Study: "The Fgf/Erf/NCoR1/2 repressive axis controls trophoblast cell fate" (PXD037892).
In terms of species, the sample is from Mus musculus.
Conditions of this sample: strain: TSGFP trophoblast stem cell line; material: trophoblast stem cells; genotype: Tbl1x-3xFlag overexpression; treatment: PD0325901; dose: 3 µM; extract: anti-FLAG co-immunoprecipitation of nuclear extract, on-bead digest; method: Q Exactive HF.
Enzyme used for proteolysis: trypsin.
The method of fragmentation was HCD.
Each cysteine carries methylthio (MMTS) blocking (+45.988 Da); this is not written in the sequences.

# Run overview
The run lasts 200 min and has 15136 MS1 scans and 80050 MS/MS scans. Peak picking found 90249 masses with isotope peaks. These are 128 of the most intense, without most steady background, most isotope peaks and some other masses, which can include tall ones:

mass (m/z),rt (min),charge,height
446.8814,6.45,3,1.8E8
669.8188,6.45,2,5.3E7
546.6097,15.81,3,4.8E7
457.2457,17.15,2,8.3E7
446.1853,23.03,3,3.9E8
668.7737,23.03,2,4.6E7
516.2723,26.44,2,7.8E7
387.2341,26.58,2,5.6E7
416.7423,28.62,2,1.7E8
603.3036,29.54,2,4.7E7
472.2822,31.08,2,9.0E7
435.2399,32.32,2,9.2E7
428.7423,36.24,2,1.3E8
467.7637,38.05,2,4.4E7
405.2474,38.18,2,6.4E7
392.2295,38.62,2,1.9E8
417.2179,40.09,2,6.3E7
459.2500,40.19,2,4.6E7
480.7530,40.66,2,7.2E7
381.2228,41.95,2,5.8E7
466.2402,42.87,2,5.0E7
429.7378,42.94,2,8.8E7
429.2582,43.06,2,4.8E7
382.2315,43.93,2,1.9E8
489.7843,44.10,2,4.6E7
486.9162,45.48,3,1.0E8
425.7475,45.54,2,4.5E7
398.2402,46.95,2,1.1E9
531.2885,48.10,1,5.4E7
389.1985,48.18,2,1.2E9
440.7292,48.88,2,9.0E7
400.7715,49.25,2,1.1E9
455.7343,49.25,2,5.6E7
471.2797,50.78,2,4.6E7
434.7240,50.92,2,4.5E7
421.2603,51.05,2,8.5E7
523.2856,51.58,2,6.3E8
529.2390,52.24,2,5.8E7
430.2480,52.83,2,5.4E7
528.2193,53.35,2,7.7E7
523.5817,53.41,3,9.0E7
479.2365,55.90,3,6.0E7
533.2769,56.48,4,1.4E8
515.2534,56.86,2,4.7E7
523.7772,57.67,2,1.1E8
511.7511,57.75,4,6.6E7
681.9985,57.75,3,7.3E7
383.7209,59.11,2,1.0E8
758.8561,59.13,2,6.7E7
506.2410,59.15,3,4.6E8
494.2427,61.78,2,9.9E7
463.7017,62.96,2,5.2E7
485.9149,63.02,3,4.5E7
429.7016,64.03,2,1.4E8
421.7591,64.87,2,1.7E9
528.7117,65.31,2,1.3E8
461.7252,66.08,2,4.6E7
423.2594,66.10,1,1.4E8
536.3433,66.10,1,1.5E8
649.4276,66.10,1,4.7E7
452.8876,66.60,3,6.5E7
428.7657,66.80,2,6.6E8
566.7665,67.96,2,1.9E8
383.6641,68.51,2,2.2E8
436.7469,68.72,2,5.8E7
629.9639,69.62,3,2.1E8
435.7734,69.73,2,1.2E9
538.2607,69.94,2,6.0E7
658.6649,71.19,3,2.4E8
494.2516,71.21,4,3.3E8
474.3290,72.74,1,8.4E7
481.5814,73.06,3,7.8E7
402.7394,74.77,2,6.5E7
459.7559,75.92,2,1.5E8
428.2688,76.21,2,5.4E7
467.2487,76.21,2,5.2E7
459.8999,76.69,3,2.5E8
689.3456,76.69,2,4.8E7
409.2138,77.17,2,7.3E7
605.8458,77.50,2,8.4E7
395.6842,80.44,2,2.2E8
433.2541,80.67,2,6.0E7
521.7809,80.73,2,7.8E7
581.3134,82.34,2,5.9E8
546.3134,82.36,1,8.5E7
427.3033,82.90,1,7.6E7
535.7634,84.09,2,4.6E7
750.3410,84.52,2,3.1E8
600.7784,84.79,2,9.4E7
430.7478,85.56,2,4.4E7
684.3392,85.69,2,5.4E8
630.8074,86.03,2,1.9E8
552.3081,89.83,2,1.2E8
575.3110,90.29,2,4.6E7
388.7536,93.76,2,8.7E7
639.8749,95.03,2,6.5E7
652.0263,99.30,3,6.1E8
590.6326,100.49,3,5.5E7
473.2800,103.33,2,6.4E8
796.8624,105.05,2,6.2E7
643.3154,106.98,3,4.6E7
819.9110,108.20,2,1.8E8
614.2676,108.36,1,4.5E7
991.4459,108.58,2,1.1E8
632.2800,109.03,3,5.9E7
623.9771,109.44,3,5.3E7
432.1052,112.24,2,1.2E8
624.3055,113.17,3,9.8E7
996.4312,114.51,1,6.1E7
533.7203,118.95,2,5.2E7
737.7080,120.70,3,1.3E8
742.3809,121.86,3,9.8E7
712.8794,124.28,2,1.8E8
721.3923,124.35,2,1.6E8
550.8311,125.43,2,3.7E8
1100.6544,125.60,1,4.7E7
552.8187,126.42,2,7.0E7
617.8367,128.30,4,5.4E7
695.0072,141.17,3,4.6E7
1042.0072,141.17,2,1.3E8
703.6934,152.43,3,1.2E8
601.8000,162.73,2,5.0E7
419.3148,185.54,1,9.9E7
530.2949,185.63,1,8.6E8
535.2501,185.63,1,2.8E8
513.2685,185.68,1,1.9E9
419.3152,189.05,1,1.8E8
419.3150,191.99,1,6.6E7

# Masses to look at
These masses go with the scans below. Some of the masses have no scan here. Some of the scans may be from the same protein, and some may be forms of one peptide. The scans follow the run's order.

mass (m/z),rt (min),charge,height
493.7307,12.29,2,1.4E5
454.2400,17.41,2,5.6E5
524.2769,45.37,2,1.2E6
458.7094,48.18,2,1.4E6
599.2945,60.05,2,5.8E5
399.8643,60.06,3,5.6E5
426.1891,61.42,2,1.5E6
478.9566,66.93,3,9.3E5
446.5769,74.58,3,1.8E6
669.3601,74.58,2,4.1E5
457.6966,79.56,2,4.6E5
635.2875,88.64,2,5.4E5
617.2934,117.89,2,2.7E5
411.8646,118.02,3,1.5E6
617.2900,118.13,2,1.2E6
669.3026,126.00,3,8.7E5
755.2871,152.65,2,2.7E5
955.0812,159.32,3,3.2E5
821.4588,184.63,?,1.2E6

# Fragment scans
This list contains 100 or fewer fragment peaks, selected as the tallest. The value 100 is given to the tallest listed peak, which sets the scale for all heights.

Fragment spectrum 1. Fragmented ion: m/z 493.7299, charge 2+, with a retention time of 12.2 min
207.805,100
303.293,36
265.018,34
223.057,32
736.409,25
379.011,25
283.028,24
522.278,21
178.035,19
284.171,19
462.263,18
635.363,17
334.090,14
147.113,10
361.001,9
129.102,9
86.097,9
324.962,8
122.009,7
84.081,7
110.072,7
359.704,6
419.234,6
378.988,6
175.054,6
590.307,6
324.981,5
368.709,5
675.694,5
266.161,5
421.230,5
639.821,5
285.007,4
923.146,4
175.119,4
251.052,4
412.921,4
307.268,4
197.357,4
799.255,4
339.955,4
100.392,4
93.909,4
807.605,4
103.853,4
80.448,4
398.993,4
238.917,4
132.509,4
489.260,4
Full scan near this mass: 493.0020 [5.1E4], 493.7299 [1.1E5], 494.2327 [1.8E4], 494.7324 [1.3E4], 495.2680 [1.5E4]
Plausible peptides:
1. CTTLTHHK (confidence 0.99)
From: Polycomb protein EED (Eed, Q921E6)
Peaks accounted for: {"147.113": "y1", "284.171": "y2", "421.230": "y3", "522.278": "y4", "635.363": "y5", "736.409": "y6", "368.709": "y6++", "419.234": "y7++", "251.052": "b2", "129.102": "y1-H2O", "266.161": "y2-H2O", "359.704": "y6-H2O++", "334.090": "b3-H2O", "122.009": "a1", "223.057": "a2", "489.260": "internal LTHH", "84.081": "immonium K-NH3", "86.097": "immonium L/I", "110.072": "immonium H"}

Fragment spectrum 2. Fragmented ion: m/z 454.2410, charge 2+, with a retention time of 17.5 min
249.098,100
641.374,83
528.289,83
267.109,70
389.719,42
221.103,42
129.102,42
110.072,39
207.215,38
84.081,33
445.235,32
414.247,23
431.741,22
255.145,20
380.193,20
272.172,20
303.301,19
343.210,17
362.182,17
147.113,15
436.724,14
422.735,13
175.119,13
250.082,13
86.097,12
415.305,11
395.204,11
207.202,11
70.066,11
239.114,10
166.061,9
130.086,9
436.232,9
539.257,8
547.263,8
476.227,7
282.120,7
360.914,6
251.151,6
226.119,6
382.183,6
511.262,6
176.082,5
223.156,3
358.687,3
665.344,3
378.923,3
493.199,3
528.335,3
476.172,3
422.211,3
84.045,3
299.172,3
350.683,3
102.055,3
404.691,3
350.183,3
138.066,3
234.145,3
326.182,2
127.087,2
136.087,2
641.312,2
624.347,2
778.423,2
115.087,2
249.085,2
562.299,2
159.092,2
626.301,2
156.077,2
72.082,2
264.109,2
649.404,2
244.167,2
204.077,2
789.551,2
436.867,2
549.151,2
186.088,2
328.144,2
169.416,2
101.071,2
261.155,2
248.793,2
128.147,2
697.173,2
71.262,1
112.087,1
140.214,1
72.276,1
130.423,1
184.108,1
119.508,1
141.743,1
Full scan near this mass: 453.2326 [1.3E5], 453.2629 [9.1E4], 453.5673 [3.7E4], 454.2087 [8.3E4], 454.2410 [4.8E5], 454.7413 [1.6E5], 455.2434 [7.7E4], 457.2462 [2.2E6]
Plausible peptides:
1. EHLNAAPR (confidence 0.99)
From: Origin recognition complex subunit 3 (Orc3, Q9JK30)
Peaks accounted for: {"175.119": "y1", "272.172": "y2", "343.210": "y3", "414.247": "y4", "528.289": "y5", "641.374": "y6", "389.719": "y7++", "267.109": "b2", "380.193": "b3", "255.145": "y2-NH3", "326.182": "y3-NH3", "511.262": "y5-NH3", "624.347": "y6-NH3", "249.098": "b2-H2O", "362.182": "b3-H2O", "476.227": "b4-H2O", "547.263": "b5-H2O", "102.055": "a1", "239.114": "a2", "445.235": "prec-H2O++", "186.088": "internal NA", "223.156": "internal HL-CO", "251.151": "internal HL", "299.172": "internal LNA", "436.232": "internal HLNA", "70.066": "immonium P", "84.045": "immonium E-H2O", "86.097": "immonium L/I", "110.072": "immonium H", "112.087": "immonium R-NH3"}

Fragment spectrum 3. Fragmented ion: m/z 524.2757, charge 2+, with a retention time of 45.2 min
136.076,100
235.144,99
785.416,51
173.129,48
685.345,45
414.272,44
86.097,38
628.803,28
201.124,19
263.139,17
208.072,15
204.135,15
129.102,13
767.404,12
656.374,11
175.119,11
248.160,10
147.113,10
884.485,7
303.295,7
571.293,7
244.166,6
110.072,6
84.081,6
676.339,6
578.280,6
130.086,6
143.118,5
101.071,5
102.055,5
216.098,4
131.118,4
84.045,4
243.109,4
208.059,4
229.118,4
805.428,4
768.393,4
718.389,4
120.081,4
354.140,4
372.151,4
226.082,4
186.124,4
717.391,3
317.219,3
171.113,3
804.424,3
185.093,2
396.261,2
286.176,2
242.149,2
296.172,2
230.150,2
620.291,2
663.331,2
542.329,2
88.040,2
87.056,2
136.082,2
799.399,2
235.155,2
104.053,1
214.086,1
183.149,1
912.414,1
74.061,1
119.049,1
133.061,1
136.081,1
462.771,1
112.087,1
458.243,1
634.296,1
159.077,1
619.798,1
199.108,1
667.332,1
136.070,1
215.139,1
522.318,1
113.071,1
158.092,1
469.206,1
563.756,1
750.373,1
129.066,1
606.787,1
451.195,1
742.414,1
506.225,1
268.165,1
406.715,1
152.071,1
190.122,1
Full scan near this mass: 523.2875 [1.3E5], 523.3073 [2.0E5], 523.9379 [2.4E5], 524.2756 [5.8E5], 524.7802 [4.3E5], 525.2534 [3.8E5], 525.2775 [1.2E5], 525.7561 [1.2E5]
Plausible peptides:
1. YVENQPLGK (confidence 0.99)
From: Origin recognition complex subunit 3 (Orc3, Q9JK30)
Peaks accounted for: {"147.113": "y1", "204.135": "y2", "317.219": "y3", "414.272": "y4", "542.329": "y5", "656.374": "y6", "785.416": "y7", "884.485": "y8", "263.139": "b2", "506.225": "b4", "129.102": "y1-H2O", "130.086": "y1-NH3", "186.124": "y2-H2O", "396.261": "y4-H2O", "767.404": "y7-H2O", "768.393": "y7-NH3", "235.144": "a2", "143.118": "internal LG-CO", "171.113": "internal LG", "201.124": "internal VE-CO", "229.118": "internal VE", "243.109": "internal NQ", "268.165": "internal PLG", "354.140": "internal ENQ-H2O", "372.151": "internal ENQ", "469.206": "internal ENQP", "84.045": "immonium E-H2O", "84.081": "immonium K-NH3", "86.097": "immonium L/I", "87.056": "immonium N", "101.071": "immonium Q", "102.055": "immonium E", "136.076": "immonium Y"}

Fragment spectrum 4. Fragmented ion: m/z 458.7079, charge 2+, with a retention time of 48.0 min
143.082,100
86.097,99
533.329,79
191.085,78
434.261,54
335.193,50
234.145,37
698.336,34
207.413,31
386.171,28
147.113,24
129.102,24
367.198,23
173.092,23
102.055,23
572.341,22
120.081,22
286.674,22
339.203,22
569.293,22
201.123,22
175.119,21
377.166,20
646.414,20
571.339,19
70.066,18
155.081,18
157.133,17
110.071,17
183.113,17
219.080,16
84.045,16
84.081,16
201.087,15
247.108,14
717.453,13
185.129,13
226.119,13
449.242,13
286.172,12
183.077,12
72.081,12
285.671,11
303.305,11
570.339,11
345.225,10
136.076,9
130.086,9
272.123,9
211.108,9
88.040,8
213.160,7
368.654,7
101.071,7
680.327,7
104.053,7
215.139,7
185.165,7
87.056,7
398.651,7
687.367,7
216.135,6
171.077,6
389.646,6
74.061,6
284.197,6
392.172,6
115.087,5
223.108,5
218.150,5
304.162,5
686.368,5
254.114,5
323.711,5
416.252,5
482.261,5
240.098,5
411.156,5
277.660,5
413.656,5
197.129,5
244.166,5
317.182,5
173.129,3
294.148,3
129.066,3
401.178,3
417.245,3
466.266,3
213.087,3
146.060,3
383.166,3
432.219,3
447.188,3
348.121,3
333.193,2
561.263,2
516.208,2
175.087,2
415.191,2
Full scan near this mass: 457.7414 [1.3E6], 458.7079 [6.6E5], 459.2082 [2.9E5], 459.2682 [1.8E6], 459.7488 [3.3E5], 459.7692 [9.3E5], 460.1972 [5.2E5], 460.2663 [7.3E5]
Plausible peptides:
1. SMESFTSK (confidence 0.99)
From: Origin recognition complex subunit 3 (Orc3, Q9JK30)
Peaks accounted for: {"147.113": "y1", "234.145": "y2", "335.193": "y3", "482.261": "y4", "569.293": "y5", "698.336": "y6", "415.191": "y7++", "219.080": "b2", "348.121": "b3", "129.102": "y1-H2O", "130.086": "y1-NH3", "216.135": "y2-H2O", "317.182": "y3-H2O", "680.327": "y6-H2O", "191.085": "a2", "74.061": "immonium T", "84.045": "immonium E-H2O", "84.081": "immonium K-NH3", "102.055": "immonium E", "104.053": "immonium M", "120.081": "immonium F"}
Probable second peptide in the scan: EAALVVTSK [z=2] - b2 201.087, b3 272.123, y4 434.261, y5 533.329, y6 646.414, y7 717.453

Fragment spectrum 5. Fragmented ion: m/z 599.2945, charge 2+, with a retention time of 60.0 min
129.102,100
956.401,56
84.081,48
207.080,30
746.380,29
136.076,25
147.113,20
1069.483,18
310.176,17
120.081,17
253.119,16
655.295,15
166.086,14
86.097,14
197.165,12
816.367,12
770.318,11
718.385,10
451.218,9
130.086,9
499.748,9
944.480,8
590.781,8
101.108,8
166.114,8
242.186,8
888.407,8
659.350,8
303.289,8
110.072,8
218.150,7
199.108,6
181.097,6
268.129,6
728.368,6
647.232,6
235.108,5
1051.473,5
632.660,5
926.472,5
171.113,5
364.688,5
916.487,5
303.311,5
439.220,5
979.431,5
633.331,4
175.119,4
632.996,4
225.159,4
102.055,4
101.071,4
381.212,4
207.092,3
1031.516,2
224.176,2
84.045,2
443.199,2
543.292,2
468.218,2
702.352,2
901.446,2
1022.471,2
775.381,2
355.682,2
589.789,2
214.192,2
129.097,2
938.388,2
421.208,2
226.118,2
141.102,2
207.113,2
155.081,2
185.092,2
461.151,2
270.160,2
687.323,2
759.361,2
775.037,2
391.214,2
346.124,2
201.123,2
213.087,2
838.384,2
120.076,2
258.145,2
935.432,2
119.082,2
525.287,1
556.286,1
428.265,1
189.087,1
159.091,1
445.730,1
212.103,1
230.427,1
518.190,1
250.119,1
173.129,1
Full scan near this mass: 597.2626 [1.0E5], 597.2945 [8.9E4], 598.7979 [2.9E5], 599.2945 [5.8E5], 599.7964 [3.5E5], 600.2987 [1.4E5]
Plausible peptides:
1. KIWDSEEYK (confidence 0.99)
From: Origin recognition complex subunit 3 (Orc3, Q9JK30)
Peaks accounted for: {"147.113": "y1", "310.176": "y2", "439.220": "y3", "655.295": "y5", "770.318": "y6", "956.401": "y7", "1069.483": "y8", "242.186": "b2", "428.265": "b3", "543.292": "b4", "759.361": "b6", "888.407": "b7", "1051.473": "b8", "129.102": "y1-H2O", "130.086": "y1-NH3", "421.208": "y3-H2O", "938.388": "y7-H2O", "224.176": "b2-H2O", "225.159": "b2-NH3", "525.287": "b4-H2O", "101.108": "a1", "214.192": "a2", "590.781": "prec-NH3++", "346.124": "internal SEE", "461.151": "internal DSEE", "518.190": "internal WDSE", "84.045": "immonium E-H2O", "84.081": "immonium K-NH3", "86.097": "immonium L/I", "102.055": "immonium E", "136.076": "immonium Y", "159.091": "immonium W"}

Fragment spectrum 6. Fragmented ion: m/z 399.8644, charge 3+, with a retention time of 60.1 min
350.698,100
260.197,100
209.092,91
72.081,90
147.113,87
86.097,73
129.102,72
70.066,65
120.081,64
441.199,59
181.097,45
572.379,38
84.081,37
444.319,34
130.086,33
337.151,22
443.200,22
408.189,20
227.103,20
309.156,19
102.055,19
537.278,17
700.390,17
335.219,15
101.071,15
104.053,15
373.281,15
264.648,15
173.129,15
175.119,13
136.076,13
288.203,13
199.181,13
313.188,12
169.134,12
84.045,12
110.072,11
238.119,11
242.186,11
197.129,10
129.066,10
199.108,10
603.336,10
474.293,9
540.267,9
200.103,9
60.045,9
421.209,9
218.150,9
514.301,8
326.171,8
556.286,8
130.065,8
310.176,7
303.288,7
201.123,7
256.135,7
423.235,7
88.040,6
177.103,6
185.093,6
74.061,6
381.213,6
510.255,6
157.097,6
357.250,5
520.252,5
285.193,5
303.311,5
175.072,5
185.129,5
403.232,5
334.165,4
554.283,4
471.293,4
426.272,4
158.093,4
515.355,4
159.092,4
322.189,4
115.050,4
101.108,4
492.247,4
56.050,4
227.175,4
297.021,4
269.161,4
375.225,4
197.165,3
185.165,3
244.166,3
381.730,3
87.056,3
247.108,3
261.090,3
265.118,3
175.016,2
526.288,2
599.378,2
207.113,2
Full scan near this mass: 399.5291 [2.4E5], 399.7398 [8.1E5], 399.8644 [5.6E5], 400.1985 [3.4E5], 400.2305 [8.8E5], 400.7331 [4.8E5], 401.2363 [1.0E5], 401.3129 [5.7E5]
Plausible peptides:
1. GRNDLMEYAK as its M+1 isotope (confidence 0.35)
2. KIWDSEEYK (confidence 0.30)
3. another sequence or form (confidence 0.35)
Peaks accounted for under the best match: {"147.113": "y1", "74.061": "y1++", "218.150": "y2", "381.213": "y3", "510.255": "y4", "443.200": "b4", "556.286": "b5", "129.102": "y1-H2O", "130.086": "y1-NH3", "201.123": "y2-NH3", "492.247": "y4-H2O", "84.045": "immonium E-H2O", "84.081": "immonium K-NH3", "86.097": "immonium L/I", "87.056": "immonium N", "88.040": "immonium D", "101.108": "immonium K", "102.055": "immonium E", "104.053": "immonium M", "136.076": "immonium Y"}
Probable second peptide in the scan: VPEVDIK [z=2] - b2 197.129, y2 260.197, b3 326.171, y3 375.225, y4 474.293, b5 540.267, y5 603.336, y6 700.390

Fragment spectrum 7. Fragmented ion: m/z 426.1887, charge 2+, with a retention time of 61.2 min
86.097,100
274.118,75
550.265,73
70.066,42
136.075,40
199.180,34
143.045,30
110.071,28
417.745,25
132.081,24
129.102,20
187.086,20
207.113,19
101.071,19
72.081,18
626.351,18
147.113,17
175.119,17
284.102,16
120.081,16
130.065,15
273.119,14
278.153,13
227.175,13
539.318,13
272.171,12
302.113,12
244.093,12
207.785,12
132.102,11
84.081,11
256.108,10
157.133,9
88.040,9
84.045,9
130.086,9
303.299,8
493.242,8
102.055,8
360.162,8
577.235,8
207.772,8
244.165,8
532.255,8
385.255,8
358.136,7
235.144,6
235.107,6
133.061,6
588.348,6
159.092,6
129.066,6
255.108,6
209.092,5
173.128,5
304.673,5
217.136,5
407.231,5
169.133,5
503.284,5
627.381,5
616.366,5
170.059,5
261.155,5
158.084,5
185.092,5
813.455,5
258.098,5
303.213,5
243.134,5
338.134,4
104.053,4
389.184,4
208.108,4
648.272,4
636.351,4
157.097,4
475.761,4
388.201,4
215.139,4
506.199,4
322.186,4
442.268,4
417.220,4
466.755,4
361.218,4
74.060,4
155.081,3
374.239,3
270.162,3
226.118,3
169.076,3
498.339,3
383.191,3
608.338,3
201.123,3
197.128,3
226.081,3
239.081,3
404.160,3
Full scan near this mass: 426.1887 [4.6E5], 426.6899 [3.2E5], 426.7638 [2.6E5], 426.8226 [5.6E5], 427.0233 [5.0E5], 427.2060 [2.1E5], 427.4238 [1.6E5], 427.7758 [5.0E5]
Plausible peptides:
1. DWGSQMK (confidence 0.90)
From: Origin recognition complex subunit 3 (Orc3, Q9JK30)
Peaks accounted for: {"147.113": "y1", "278.153": "y2", "493.242": "y4", "550.265": "y5", "302.113": "b2", "129.102": "y1-H2O", "130.086": "y1-NH3", "388.201": "y3-H2O", "389.184": "y3-NH3", "532.255": "y5-H2O", "360.162": "y6-NH3++", "284.102": "b2-H2O", "88.040": "a1", "274.118": "a2", "255.108": "internal GSQ-H2O", "273.119": "internal GSQ", "404.160": "internal GSQM", "84.045": "immonium Q-NH3", "84.081": "immonium K-NH3", "101.071": "immonium Q", "104.053": "immonium M", "159.092": "immonium W"}

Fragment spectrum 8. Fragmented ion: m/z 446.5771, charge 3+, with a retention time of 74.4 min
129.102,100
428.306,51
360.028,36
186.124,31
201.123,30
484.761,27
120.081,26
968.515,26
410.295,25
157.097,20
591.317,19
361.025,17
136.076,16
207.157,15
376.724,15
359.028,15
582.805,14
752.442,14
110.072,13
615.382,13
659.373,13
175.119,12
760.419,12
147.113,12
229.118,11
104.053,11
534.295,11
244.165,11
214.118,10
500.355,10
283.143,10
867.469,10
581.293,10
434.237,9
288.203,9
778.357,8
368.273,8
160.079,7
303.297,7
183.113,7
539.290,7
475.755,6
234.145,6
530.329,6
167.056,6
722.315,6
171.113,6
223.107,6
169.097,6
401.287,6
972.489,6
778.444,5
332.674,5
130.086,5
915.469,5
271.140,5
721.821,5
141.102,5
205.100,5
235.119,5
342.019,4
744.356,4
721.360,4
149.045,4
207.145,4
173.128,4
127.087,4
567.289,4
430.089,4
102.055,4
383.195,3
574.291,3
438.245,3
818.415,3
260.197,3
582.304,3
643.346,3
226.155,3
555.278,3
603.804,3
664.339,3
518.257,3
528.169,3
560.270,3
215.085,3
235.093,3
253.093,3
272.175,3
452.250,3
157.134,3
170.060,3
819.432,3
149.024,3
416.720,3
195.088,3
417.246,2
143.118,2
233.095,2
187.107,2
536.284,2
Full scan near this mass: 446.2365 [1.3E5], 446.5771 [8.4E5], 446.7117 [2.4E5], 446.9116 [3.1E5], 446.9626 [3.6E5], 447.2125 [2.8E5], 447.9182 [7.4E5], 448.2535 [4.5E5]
Plausible peptides:
1. GVNVTDHDVILR (confidence 0.99)
From: Origin recognition complex subunit 3 (Orc3, Q9JK30)
Peaks accounted for: {"175.119": "y1", "288.203": "y2", "401.287": "y3", "500.355": "y4", "615.382": "y5", "752.442": "y6", "376.724": "y6++", "867.469": "y7", "434.237": "y7++", "968.515": "y8", "484.761": "y8++", "534.295": "y9++", "591.317": "y10++", "157.097": "b2", "271.140": "b3", "582.304": "b11++", "475.755": "y8-H2O++", "582.805": "y10-NH3++", "129.102": "a2", "110.072": "immonium H"}

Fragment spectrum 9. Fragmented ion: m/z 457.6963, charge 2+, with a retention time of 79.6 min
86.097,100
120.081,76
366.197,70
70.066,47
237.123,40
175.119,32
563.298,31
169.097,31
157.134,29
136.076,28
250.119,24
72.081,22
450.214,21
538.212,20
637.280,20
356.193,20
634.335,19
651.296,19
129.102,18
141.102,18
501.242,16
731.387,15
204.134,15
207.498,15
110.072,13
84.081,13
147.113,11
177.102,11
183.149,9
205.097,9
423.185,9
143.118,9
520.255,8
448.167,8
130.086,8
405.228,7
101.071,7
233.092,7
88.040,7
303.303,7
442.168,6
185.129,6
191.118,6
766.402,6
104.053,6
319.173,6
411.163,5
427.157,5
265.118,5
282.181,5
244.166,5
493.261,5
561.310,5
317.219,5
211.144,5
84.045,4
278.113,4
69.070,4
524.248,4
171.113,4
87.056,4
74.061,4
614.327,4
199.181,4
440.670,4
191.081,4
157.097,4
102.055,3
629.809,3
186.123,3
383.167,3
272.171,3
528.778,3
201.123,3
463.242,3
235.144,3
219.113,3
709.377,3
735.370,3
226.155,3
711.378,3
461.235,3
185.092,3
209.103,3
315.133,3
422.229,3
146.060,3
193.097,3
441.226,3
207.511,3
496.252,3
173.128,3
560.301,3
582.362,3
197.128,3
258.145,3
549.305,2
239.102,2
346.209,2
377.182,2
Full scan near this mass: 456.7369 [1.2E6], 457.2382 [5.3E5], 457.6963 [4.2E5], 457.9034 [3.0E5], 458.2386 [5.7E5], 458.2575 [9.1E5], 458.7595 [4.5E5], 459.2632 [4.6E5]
Plausible peptides:
1. NYVDCVR (confidence 0.75)
2. another sequence or form (confidence 0.25)
From: Polycomb protein EED (Eed, Q921E6), if the peptide is right
Peaks accounted for: {"175.119": "y1", "423.185": "y3", "538.212": "y4", "637.280": "y5", "278.113": "b2", "377.182": "b3", "87.056": "a1", "250.119": "a2", "72.081": "immonium V", "88.040": "immonium D", "136.076": "immonium Y"}

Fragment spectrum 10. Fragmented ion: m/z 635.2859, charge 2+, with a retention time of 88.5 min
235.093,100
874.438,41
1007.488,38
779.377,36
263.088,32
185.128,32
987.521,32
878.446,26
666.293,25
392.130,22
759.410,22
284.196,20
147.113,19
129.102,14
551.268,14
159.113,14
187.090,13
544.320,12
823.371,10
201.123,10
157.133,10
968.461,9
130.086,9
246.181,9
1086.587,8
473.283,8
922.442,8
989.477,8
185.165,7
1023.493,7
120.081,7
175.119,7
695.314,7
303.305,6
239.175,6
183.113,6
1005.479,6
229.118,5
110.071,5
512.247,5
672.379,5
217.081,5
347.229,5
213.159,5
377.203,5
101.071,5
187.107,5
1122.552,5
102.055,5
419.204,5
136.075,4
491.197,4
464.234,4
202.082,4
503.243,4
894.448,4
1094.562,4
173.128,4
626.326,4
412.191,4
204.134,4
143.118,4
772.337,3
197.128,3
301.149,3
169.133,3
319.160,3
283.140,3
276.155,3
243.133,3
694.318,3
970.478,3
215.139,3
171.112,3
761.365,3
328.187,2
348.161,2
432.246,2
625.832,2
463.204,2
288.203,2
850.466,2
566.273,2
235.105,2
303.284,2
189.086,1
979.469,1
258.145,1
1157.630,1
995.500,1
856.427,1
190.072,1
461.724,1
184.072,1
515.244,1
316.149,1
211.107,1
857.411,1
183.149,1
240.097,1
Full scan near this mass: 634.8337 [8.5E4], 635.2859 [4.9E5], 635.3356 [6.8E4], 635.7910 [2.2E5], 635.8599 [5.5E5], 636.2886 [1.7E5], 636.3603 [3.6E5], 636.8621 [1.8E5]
Plausible peptides:
1. CIEVLDSSTEK (confidence 0.99)
From: Origin recognition complex subunit 3 (Orc3, Q9JK30)
Peaks accounted for: {"147.113": "y1", "276.155": "y2", "377.203": "y3", "464.234": "y4", "551.268": "y5", "666.293": "y6", "779.377": "y7", "878.446": "y8", "1007.488": "y9", "263.088": "b2", "392.130": "b3", "491.197": "b4", "129.102": "y1-H2O", "130.086": "y1-NH3", "258.145": "y2-H2O", "761.365": "y7-H2O", "989.477": "y9-H2O", "235.093": "a2", "463.204": "a4", "185.165": "internal VL-CO", "189.086": "internal ST", "201.123": "internal EV-CO", "211.107": "internal EV-H2O", "213.159": "internal VL", "215.139": "internal IE-CO", "229.118": "internal EV", "243.133": "internal IE", "316.149": "internal LDS", "328.187": "internal VLD", "102.055": "immonium E"}

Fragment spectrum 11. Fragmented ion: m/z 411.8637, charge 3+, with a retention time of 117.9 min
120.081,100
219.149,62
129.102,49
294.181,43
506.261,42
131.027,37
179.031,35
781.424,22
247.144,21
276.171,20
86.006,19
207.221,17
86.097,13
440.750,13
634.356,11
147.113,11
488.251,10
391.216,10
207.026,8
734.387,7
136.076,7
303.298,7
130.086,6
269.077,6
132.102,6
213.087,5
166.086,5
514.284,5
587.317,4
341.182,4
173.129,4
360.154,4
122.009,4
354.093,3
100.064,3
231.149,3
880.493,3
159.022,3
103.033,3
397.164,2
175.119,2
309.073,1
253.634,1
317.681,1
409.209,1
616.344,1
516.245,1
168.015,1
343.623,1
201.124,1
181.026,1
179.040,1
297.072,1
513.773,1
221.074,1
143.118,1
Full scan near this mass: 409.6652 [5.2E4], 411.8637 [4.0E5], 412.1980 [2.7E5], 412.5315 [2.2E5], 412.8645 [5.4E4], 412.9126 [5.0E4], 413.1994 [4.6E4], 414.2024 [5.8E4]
Plausible peptides:
1. GCFVFKPDFK (confidence 0.99)
From: Origin recognition complex subunit 3 (Orc3, Q9JK30)
Peaks accounted for: {"147.113": "y1", "294.181": "y2", "409.209": "y3", "506.261": "y4", "253.634": "y4++", "634.356": "y5", "317.681": "y5++", "781.424": "y6", "391.216": "y6++", "880.493": "y7", "440.750": "y7++", "514.284": "y8++", "207.026": "b2", "354.093": "b3", "129.102": "y1-H2O", "130.086": "y1-NH3", "276.171": "y2-H2O", "488.251": "y4-H2O", "616.344": "y5-H2O", "179.031": "a2", "213.087": "internal PD", "219.149": "internal FV-CO", "247.144": "internal FV", "269.077": "internal CF-CO", "297.072": "internal CF", "341.182": "internal KPD", "360.154": "internal PDF", "120.081": "immonium F"}

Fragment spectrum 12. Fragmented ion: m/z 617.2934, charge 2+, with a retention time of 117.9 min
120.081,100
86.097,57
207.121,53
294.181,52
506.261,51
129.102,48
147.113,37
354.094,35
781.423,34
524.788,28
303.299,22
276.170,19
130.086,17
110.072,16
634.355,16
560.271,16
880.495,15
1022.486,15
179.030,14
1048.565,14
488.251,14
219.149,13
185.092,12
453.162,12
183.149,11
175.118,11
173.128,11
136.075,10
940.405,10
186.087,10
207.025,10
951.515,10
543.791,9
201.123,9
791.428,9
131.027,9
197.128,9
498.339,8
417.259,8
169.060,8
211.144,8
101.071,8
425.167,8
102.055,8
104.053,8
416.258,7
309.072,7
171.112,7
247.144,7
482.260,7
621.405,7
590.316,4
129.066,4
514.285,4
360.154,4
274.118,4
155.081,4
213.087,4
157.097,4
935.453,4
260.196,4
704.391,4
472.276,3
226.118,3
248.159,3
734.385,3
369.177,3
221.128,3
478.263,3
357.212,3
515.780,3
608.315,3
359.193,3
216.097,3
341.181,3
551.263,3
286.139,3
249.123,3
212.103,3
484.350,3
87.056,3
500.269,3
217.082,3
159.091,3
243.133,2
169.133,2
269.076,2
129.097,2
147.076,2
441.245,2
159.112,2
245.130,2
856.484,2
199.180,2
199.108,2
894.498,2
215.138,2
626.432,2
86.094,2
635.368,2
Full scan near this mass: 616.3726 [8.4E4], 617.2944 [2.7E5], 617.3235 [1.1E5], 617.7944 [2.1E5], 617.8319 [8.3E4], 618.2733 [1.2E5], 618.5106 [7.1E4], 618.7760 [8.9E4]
Same neutral mass as scan 11, at another charge and at about the same time. Recurring here: that scan's b3, y1, y2, y4, y5, y6, y7 and y8++.
Plausible peptides:
1. GCFVFKPDFK (confidence 0.99)
From: Origin recognition complex subunit 3 (Orc3, Q9JK30)
Peaks accounted for: {"147.113": "y1", "294.181": "y2", "506.261": "y4", "634.355": "y5", "781.423": "y6", "880.495": "y7", "514.285": "y8++", "207.025": "b2", "354.094": "b3", "453.162": "b4", "940.405": "b8", "129.102": "y1-H2O", "130.086": "y1-NH3", "276.170": "y2-H2O", "488.251": "y4-H2O", "179.030": "a2", "425.167": "a4", "341.181": "internal KPD", "360.154": "internal PDF", "120.081": "immonium F"}

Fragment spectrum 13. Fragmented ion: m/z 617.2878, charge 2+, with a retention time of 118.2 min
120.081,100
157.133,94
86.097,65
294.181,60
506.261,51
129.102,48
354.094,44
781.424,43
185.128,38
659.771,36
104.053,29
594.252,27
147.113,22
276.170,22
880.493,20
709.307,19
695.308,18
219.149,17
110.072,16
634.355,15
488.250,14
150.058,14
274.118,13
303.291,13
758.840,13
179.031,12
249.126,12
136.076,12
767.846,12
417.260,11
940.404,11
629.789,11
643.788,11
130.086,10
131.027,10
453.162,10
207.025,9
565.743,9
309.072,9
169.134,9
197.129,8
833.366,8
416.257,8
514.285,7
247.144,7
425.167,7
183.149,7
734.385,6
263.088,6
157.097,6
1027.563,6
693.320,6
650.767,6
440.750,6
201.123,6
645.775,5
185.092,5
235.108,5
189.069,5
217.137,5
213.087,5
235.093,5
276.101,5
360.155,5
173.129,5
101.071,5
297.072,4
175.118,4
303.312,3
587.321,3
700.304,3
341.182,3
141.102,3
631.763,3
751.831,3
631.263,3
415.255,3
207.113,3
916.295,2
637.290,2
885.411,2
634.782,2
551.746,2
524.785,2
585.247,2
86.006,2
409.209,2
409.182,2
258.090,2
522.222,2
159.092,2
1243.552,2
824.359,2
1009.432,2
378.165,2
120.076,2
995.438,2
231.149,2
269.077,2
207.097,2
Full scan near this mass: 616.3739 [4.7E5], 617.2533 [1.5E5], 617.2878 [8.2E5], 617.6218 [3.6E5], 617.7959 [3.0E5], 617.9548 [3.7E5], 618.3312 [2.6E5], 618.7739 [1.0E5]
The same neutral mass as scan 11, in a different charge state and at about the same time. Recurring here: that scan's y2, y3, y4, y5, y6, y7, y7++ and y8++.
Plausible peptides:
1. GCFVFKPDFK (confidence 0.90)
From: Origin recognition complex subunit 3 (Orc3, Q9JK30)
Peaks accounted for: {"147.113": "y1", "294.181": "y2", "409.209": "y3", "506.261": "y4", "634.355": "y5", "781.424": "y6", "880.493": "y7", "440.750": "y7++", "1027.563": "y8", "514.285": "y8++", "207.025": "b2", "354.094": "b3", "453.162": "b4", "940.404": "b8", "129.102": "y1-H2O", "130.086": "y1-NH3", "276.170": "y2-H2O", "488.250": "y4-H2O", "179.031": "a2", "425.167": "a4", "341.182": "internal KPD", "360.155": "internal PDF", "120.081": "immonium F"}

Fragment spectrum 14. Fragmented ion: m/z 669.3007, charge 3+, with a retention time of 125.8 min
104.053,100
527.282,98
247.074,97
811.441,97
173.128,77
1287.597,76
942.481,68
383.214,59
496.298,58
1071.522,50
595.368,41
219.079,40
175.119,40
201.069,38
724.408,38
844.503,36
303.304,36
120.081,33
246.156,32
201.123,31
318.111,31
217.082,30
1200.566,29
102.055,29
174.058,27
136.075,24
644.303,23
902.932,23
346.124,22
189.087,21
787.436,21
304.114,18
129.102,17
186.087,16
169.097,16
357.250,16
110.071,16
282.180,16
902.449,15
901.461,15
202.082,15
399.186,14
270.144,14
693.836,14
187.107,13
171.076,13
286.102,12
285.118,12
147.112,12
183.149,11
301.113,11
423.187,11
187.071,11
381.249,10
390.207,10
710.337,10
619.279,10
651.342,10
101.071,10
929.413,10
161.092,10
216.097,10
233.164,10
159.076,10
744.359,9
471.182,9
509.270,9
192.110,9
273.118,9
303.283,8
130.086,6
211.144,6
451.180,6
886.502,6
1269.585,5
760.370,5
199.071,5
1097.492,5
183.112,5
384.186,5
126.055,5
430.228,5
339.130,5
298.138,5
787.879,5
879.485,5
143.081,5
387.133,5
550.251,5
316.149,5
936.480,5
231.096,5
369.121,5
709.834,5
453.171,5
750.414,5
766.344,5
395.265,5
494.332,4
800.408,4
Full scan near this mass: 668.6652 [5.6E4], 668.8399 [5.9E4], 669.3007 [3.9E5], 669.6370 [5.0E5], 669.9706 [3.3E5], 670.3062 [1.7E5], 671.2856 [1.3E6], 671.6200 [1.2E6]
Plausible peptides:
1. MDANSTVSEEMSEVIHAR (confidence 0.99)
From: Origin recognition complex subunit 3 (Orc3, Q9JK30)
Peaks accounted for: {"175.119": "y1", "246.156": "y2", "383.214": "y3", "192.110": "y3++", "496.298": "y4", "595.368": "y5", "724.408": "y6", "811.441": "y7", "942.481": "y8", "1071.522": "y9", "1200.566": "y10", "1287.597": "y11", "644.303": "y11++", "693.836": "y12++", "744.359": "y13++", "787.879": "y14++", "247.074": "b2", "318.111": "b3", "1269.585": "y11-H2O", "929.413": "y17-NH3++", "219.079": "a2", "159.076": "internal DA-CO", "161.092": "internal ST-CO", "169.097": "internal VS-H2O", "171.076": "internal ST-H2O", "173.128": "internal TV-CO", "183.112": "internal TV-H2O", "186.087": "internal AN", "187.071": "internal DA", "187.107": "internal VS", "189.087": "internal ST", "199.071": "internal SE-H2O", "201.123": "internal TV", "202.082": "internal NS", "217.082": "internal SE", "273.118": "internal ANS", "298.138": "internal VSE-H2O", "301.113": "internal DAN", "316.149": "internal VSE", "346.124": "internal SEE", "102.055": "immonium E", "104.053": "immonium M", "110.071": "immonium H"}
Probable second peptide in the scan: LPALVPPPPPALR [z=2] - b2 211.144, b3 282.180, b4 395.265, b5 494.332, y8 844.503

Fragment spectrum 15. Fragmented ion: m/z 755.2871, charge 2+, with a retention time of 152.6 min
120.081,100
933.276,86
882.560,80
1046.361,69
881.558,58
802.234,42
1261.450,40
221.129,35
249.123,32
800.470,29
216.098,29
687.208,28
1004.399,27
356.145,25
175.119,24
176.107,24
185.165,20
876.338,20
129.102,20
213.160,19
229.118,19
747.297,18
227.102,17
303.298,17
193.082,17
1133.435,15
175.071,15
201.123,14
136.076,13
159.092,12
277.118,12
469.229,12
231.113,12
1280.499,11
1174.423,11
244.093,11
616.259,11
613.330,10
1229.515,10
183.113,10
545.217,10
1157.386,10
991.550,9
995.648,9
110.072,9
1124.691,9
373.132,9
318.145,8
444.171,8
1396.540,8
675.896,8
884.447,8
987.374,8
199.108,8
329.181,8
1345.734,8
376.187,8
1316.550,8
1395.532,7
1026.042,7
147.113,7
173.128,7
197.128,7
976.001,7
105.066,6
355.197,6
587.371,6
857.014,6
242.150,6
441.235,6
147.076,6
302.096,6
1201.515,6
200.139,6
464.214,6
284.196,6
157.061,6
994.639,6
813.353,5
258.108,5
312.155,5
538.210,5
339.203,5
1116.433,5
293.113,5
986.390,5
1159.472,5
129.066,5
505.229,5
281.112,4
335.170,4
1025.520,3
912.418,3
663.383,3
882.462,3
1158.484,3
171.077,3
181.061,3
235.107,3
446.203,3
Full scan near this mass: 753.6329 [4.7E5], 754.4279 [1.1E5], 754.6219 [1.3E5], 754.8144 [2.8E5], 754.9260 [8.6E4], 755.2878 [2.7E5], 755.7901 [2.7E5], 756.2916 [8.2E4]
Plausible peptides:
1. FTSQLMDCCVDR (confidence 0.99)
From: Origin recognition complex subunit 3 (Orc3, Q9JK30)
Peaks accounted for: {"175.119": "y1", "538.210": "y4", "687.208": "y5", "802.234": "y6", "933.276": "y7", "1046.361": "y8", "1174.423": "y9", "1261.450": "y10", "249.123": "b2", "464.214": "b4", "1157.386": "y9-NH3", "231.113": "b2-H2O", "318.145": "b3-H2O", "446.203": "b4-H2O", "221.129": "a2", "329.181": "internal SQL", "120.081": "immonium F"}

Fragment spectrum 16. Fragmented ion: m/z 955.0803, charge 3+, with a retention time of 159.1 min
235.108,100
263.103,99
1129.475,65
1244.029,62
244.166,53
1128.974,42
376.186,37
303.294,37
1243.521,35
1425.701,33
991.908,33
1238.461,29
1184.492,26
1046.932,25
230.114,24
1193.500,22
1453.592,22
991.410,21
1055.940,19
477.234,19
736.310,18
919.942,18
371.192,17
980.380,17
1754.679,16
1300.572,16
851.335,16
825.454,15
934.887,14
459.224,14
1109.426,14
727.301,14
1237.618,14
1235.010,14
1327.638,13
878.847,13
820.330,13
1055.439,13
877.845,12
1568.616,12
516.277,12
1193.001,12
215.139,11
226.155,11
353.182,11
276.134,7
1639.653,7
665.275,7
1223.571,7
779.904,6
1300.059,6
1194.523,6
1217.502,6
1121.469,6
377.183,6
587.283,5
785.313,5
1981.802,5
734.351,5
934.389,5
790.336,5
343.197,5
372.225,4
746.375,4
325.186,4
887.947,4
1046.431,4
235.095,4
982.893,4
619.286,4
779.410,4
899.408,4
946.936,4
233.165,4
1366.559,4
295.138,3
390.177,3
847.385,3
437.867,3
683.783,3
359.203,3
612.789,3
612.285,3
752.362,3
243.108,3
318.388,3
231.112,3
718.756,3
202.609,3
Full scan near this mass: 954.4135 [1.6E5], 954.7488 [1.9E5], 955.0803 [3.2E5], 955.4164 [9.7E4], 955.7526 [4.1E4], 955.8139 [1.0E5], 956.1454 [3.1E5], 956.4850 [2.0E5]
Plausible peptides:
1. DFLTQFQNLDADSKEEEDACGSQPK as its M+2 isotope (confidence 0.99)
From: Origin recognition complex subunit 3 (Orc3, Q9JK30)
Peaks accounted for: {"244.166": "y2", "372.225": "y3", "516.277": "y5", "665.275": "y6", "736.310": "y7", "851.335": "y8", "980.380": "y9", "1109.426": "y10", "1238.461": "y11", "1366.559": "y12", "683.783": "y12++", "1453.592": "y13", "727.301": "y13++", "1568.616": "y14", "1639.653": "y15", "820.330": "y15++", "1754.679": "y16", "877.845": "y16++", "934.389": "y17++", "1981.802": "y18", "991.410": "y18++", "1055.439": "y19++", "1128.974": "y20++", "1193.001": "y21++", "1243.521": "y22++", "1300.059": "y23++", "263.103": "b2", "376.186": "b3", "477.234": "b4", "752.362": "b6", "226.155": "y2-H2O", "982.893": "y18-NH3++", "1046.431": "y19-H2O++", "1046.932": "y19-NH3++", "1184.492": "y21-NH3++", "1235.010": "y22-NH3++", "459.224": "b4-H2O", "587.283": "b5-H2O", "734.351": "b6-H2O", "235.108": "a2", "215.139": "internal LT", "230.114": "internal TQ", "243.108": "internal QN", "276.134": "internal QF", "325.186": "internal LTQ-H2O", "343.197": "internal LTQ", "377.183": "internal TQF", "390.177": "internal FQN", "934.887": "y17++ isotope", "991.908": "y18++ isotope", "1055.940": "y19++ isotope", "1129.475": "y20++ isotope", "1193.500": "y21++ isotope", "1244.029": "y22++ isotope", "1300.572": "y23++ isotope"}

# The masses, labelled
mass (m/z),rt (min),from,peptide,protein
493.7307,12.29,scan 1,CTTLTHHK,Eed
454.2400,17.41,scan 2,EHLNAAPR,Orc3
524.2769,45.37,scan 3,YVENQPLGK,Orc3
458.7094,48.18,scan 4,SMESFTSK,Orc3
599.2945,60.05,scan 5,KIWDSEEYK,Orc3
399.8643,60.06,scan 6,GRNDLMEYAK as its M+1 isotope (only a guess),-
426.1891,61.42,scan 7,DWGSQMK,Orc3
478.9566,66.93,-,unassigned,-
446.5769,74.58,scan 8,GVNVTDHDVILR,Orc3
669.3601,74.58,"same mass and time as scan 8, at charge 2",GVNVTDHDVILR,Orc3
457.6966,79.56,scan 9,NYVDCVR (uncertain),"Eed, if the peptide is right"
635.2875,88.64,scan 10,CIEVLDSSTEK,Orc3
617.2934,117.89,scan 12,GCFVFKPDFK,Orc3
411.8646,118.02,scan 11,GCFVFKPDFK,Orc3
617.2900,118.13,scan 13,GCFVFKPDFK,Orc3
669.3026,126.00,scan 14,MDANSTVSEEMSEVIHAR,Orc3
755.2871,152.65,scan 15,FTSQLMDCCVDR,Orc3
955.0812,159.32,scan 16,DFLTQFQNLDADSKEEEDACGSQPK as its M+2 isotope,Orc3
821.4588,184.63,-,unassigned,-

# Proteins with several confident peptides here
- Scans 2, 3, 4, 5, 7, 8, 10, 11, 12, 13, 14, 15 and 16: 11 peptides of Origin recognition complex subunit 3 (Orc3, Q9JK30). These scans cover residues 16-25, 97-103, 115-126, 158-169, 227-234, 381-389, 452-460, 481-491, 502-526, 596-603 and 666-683 of its 715 residues.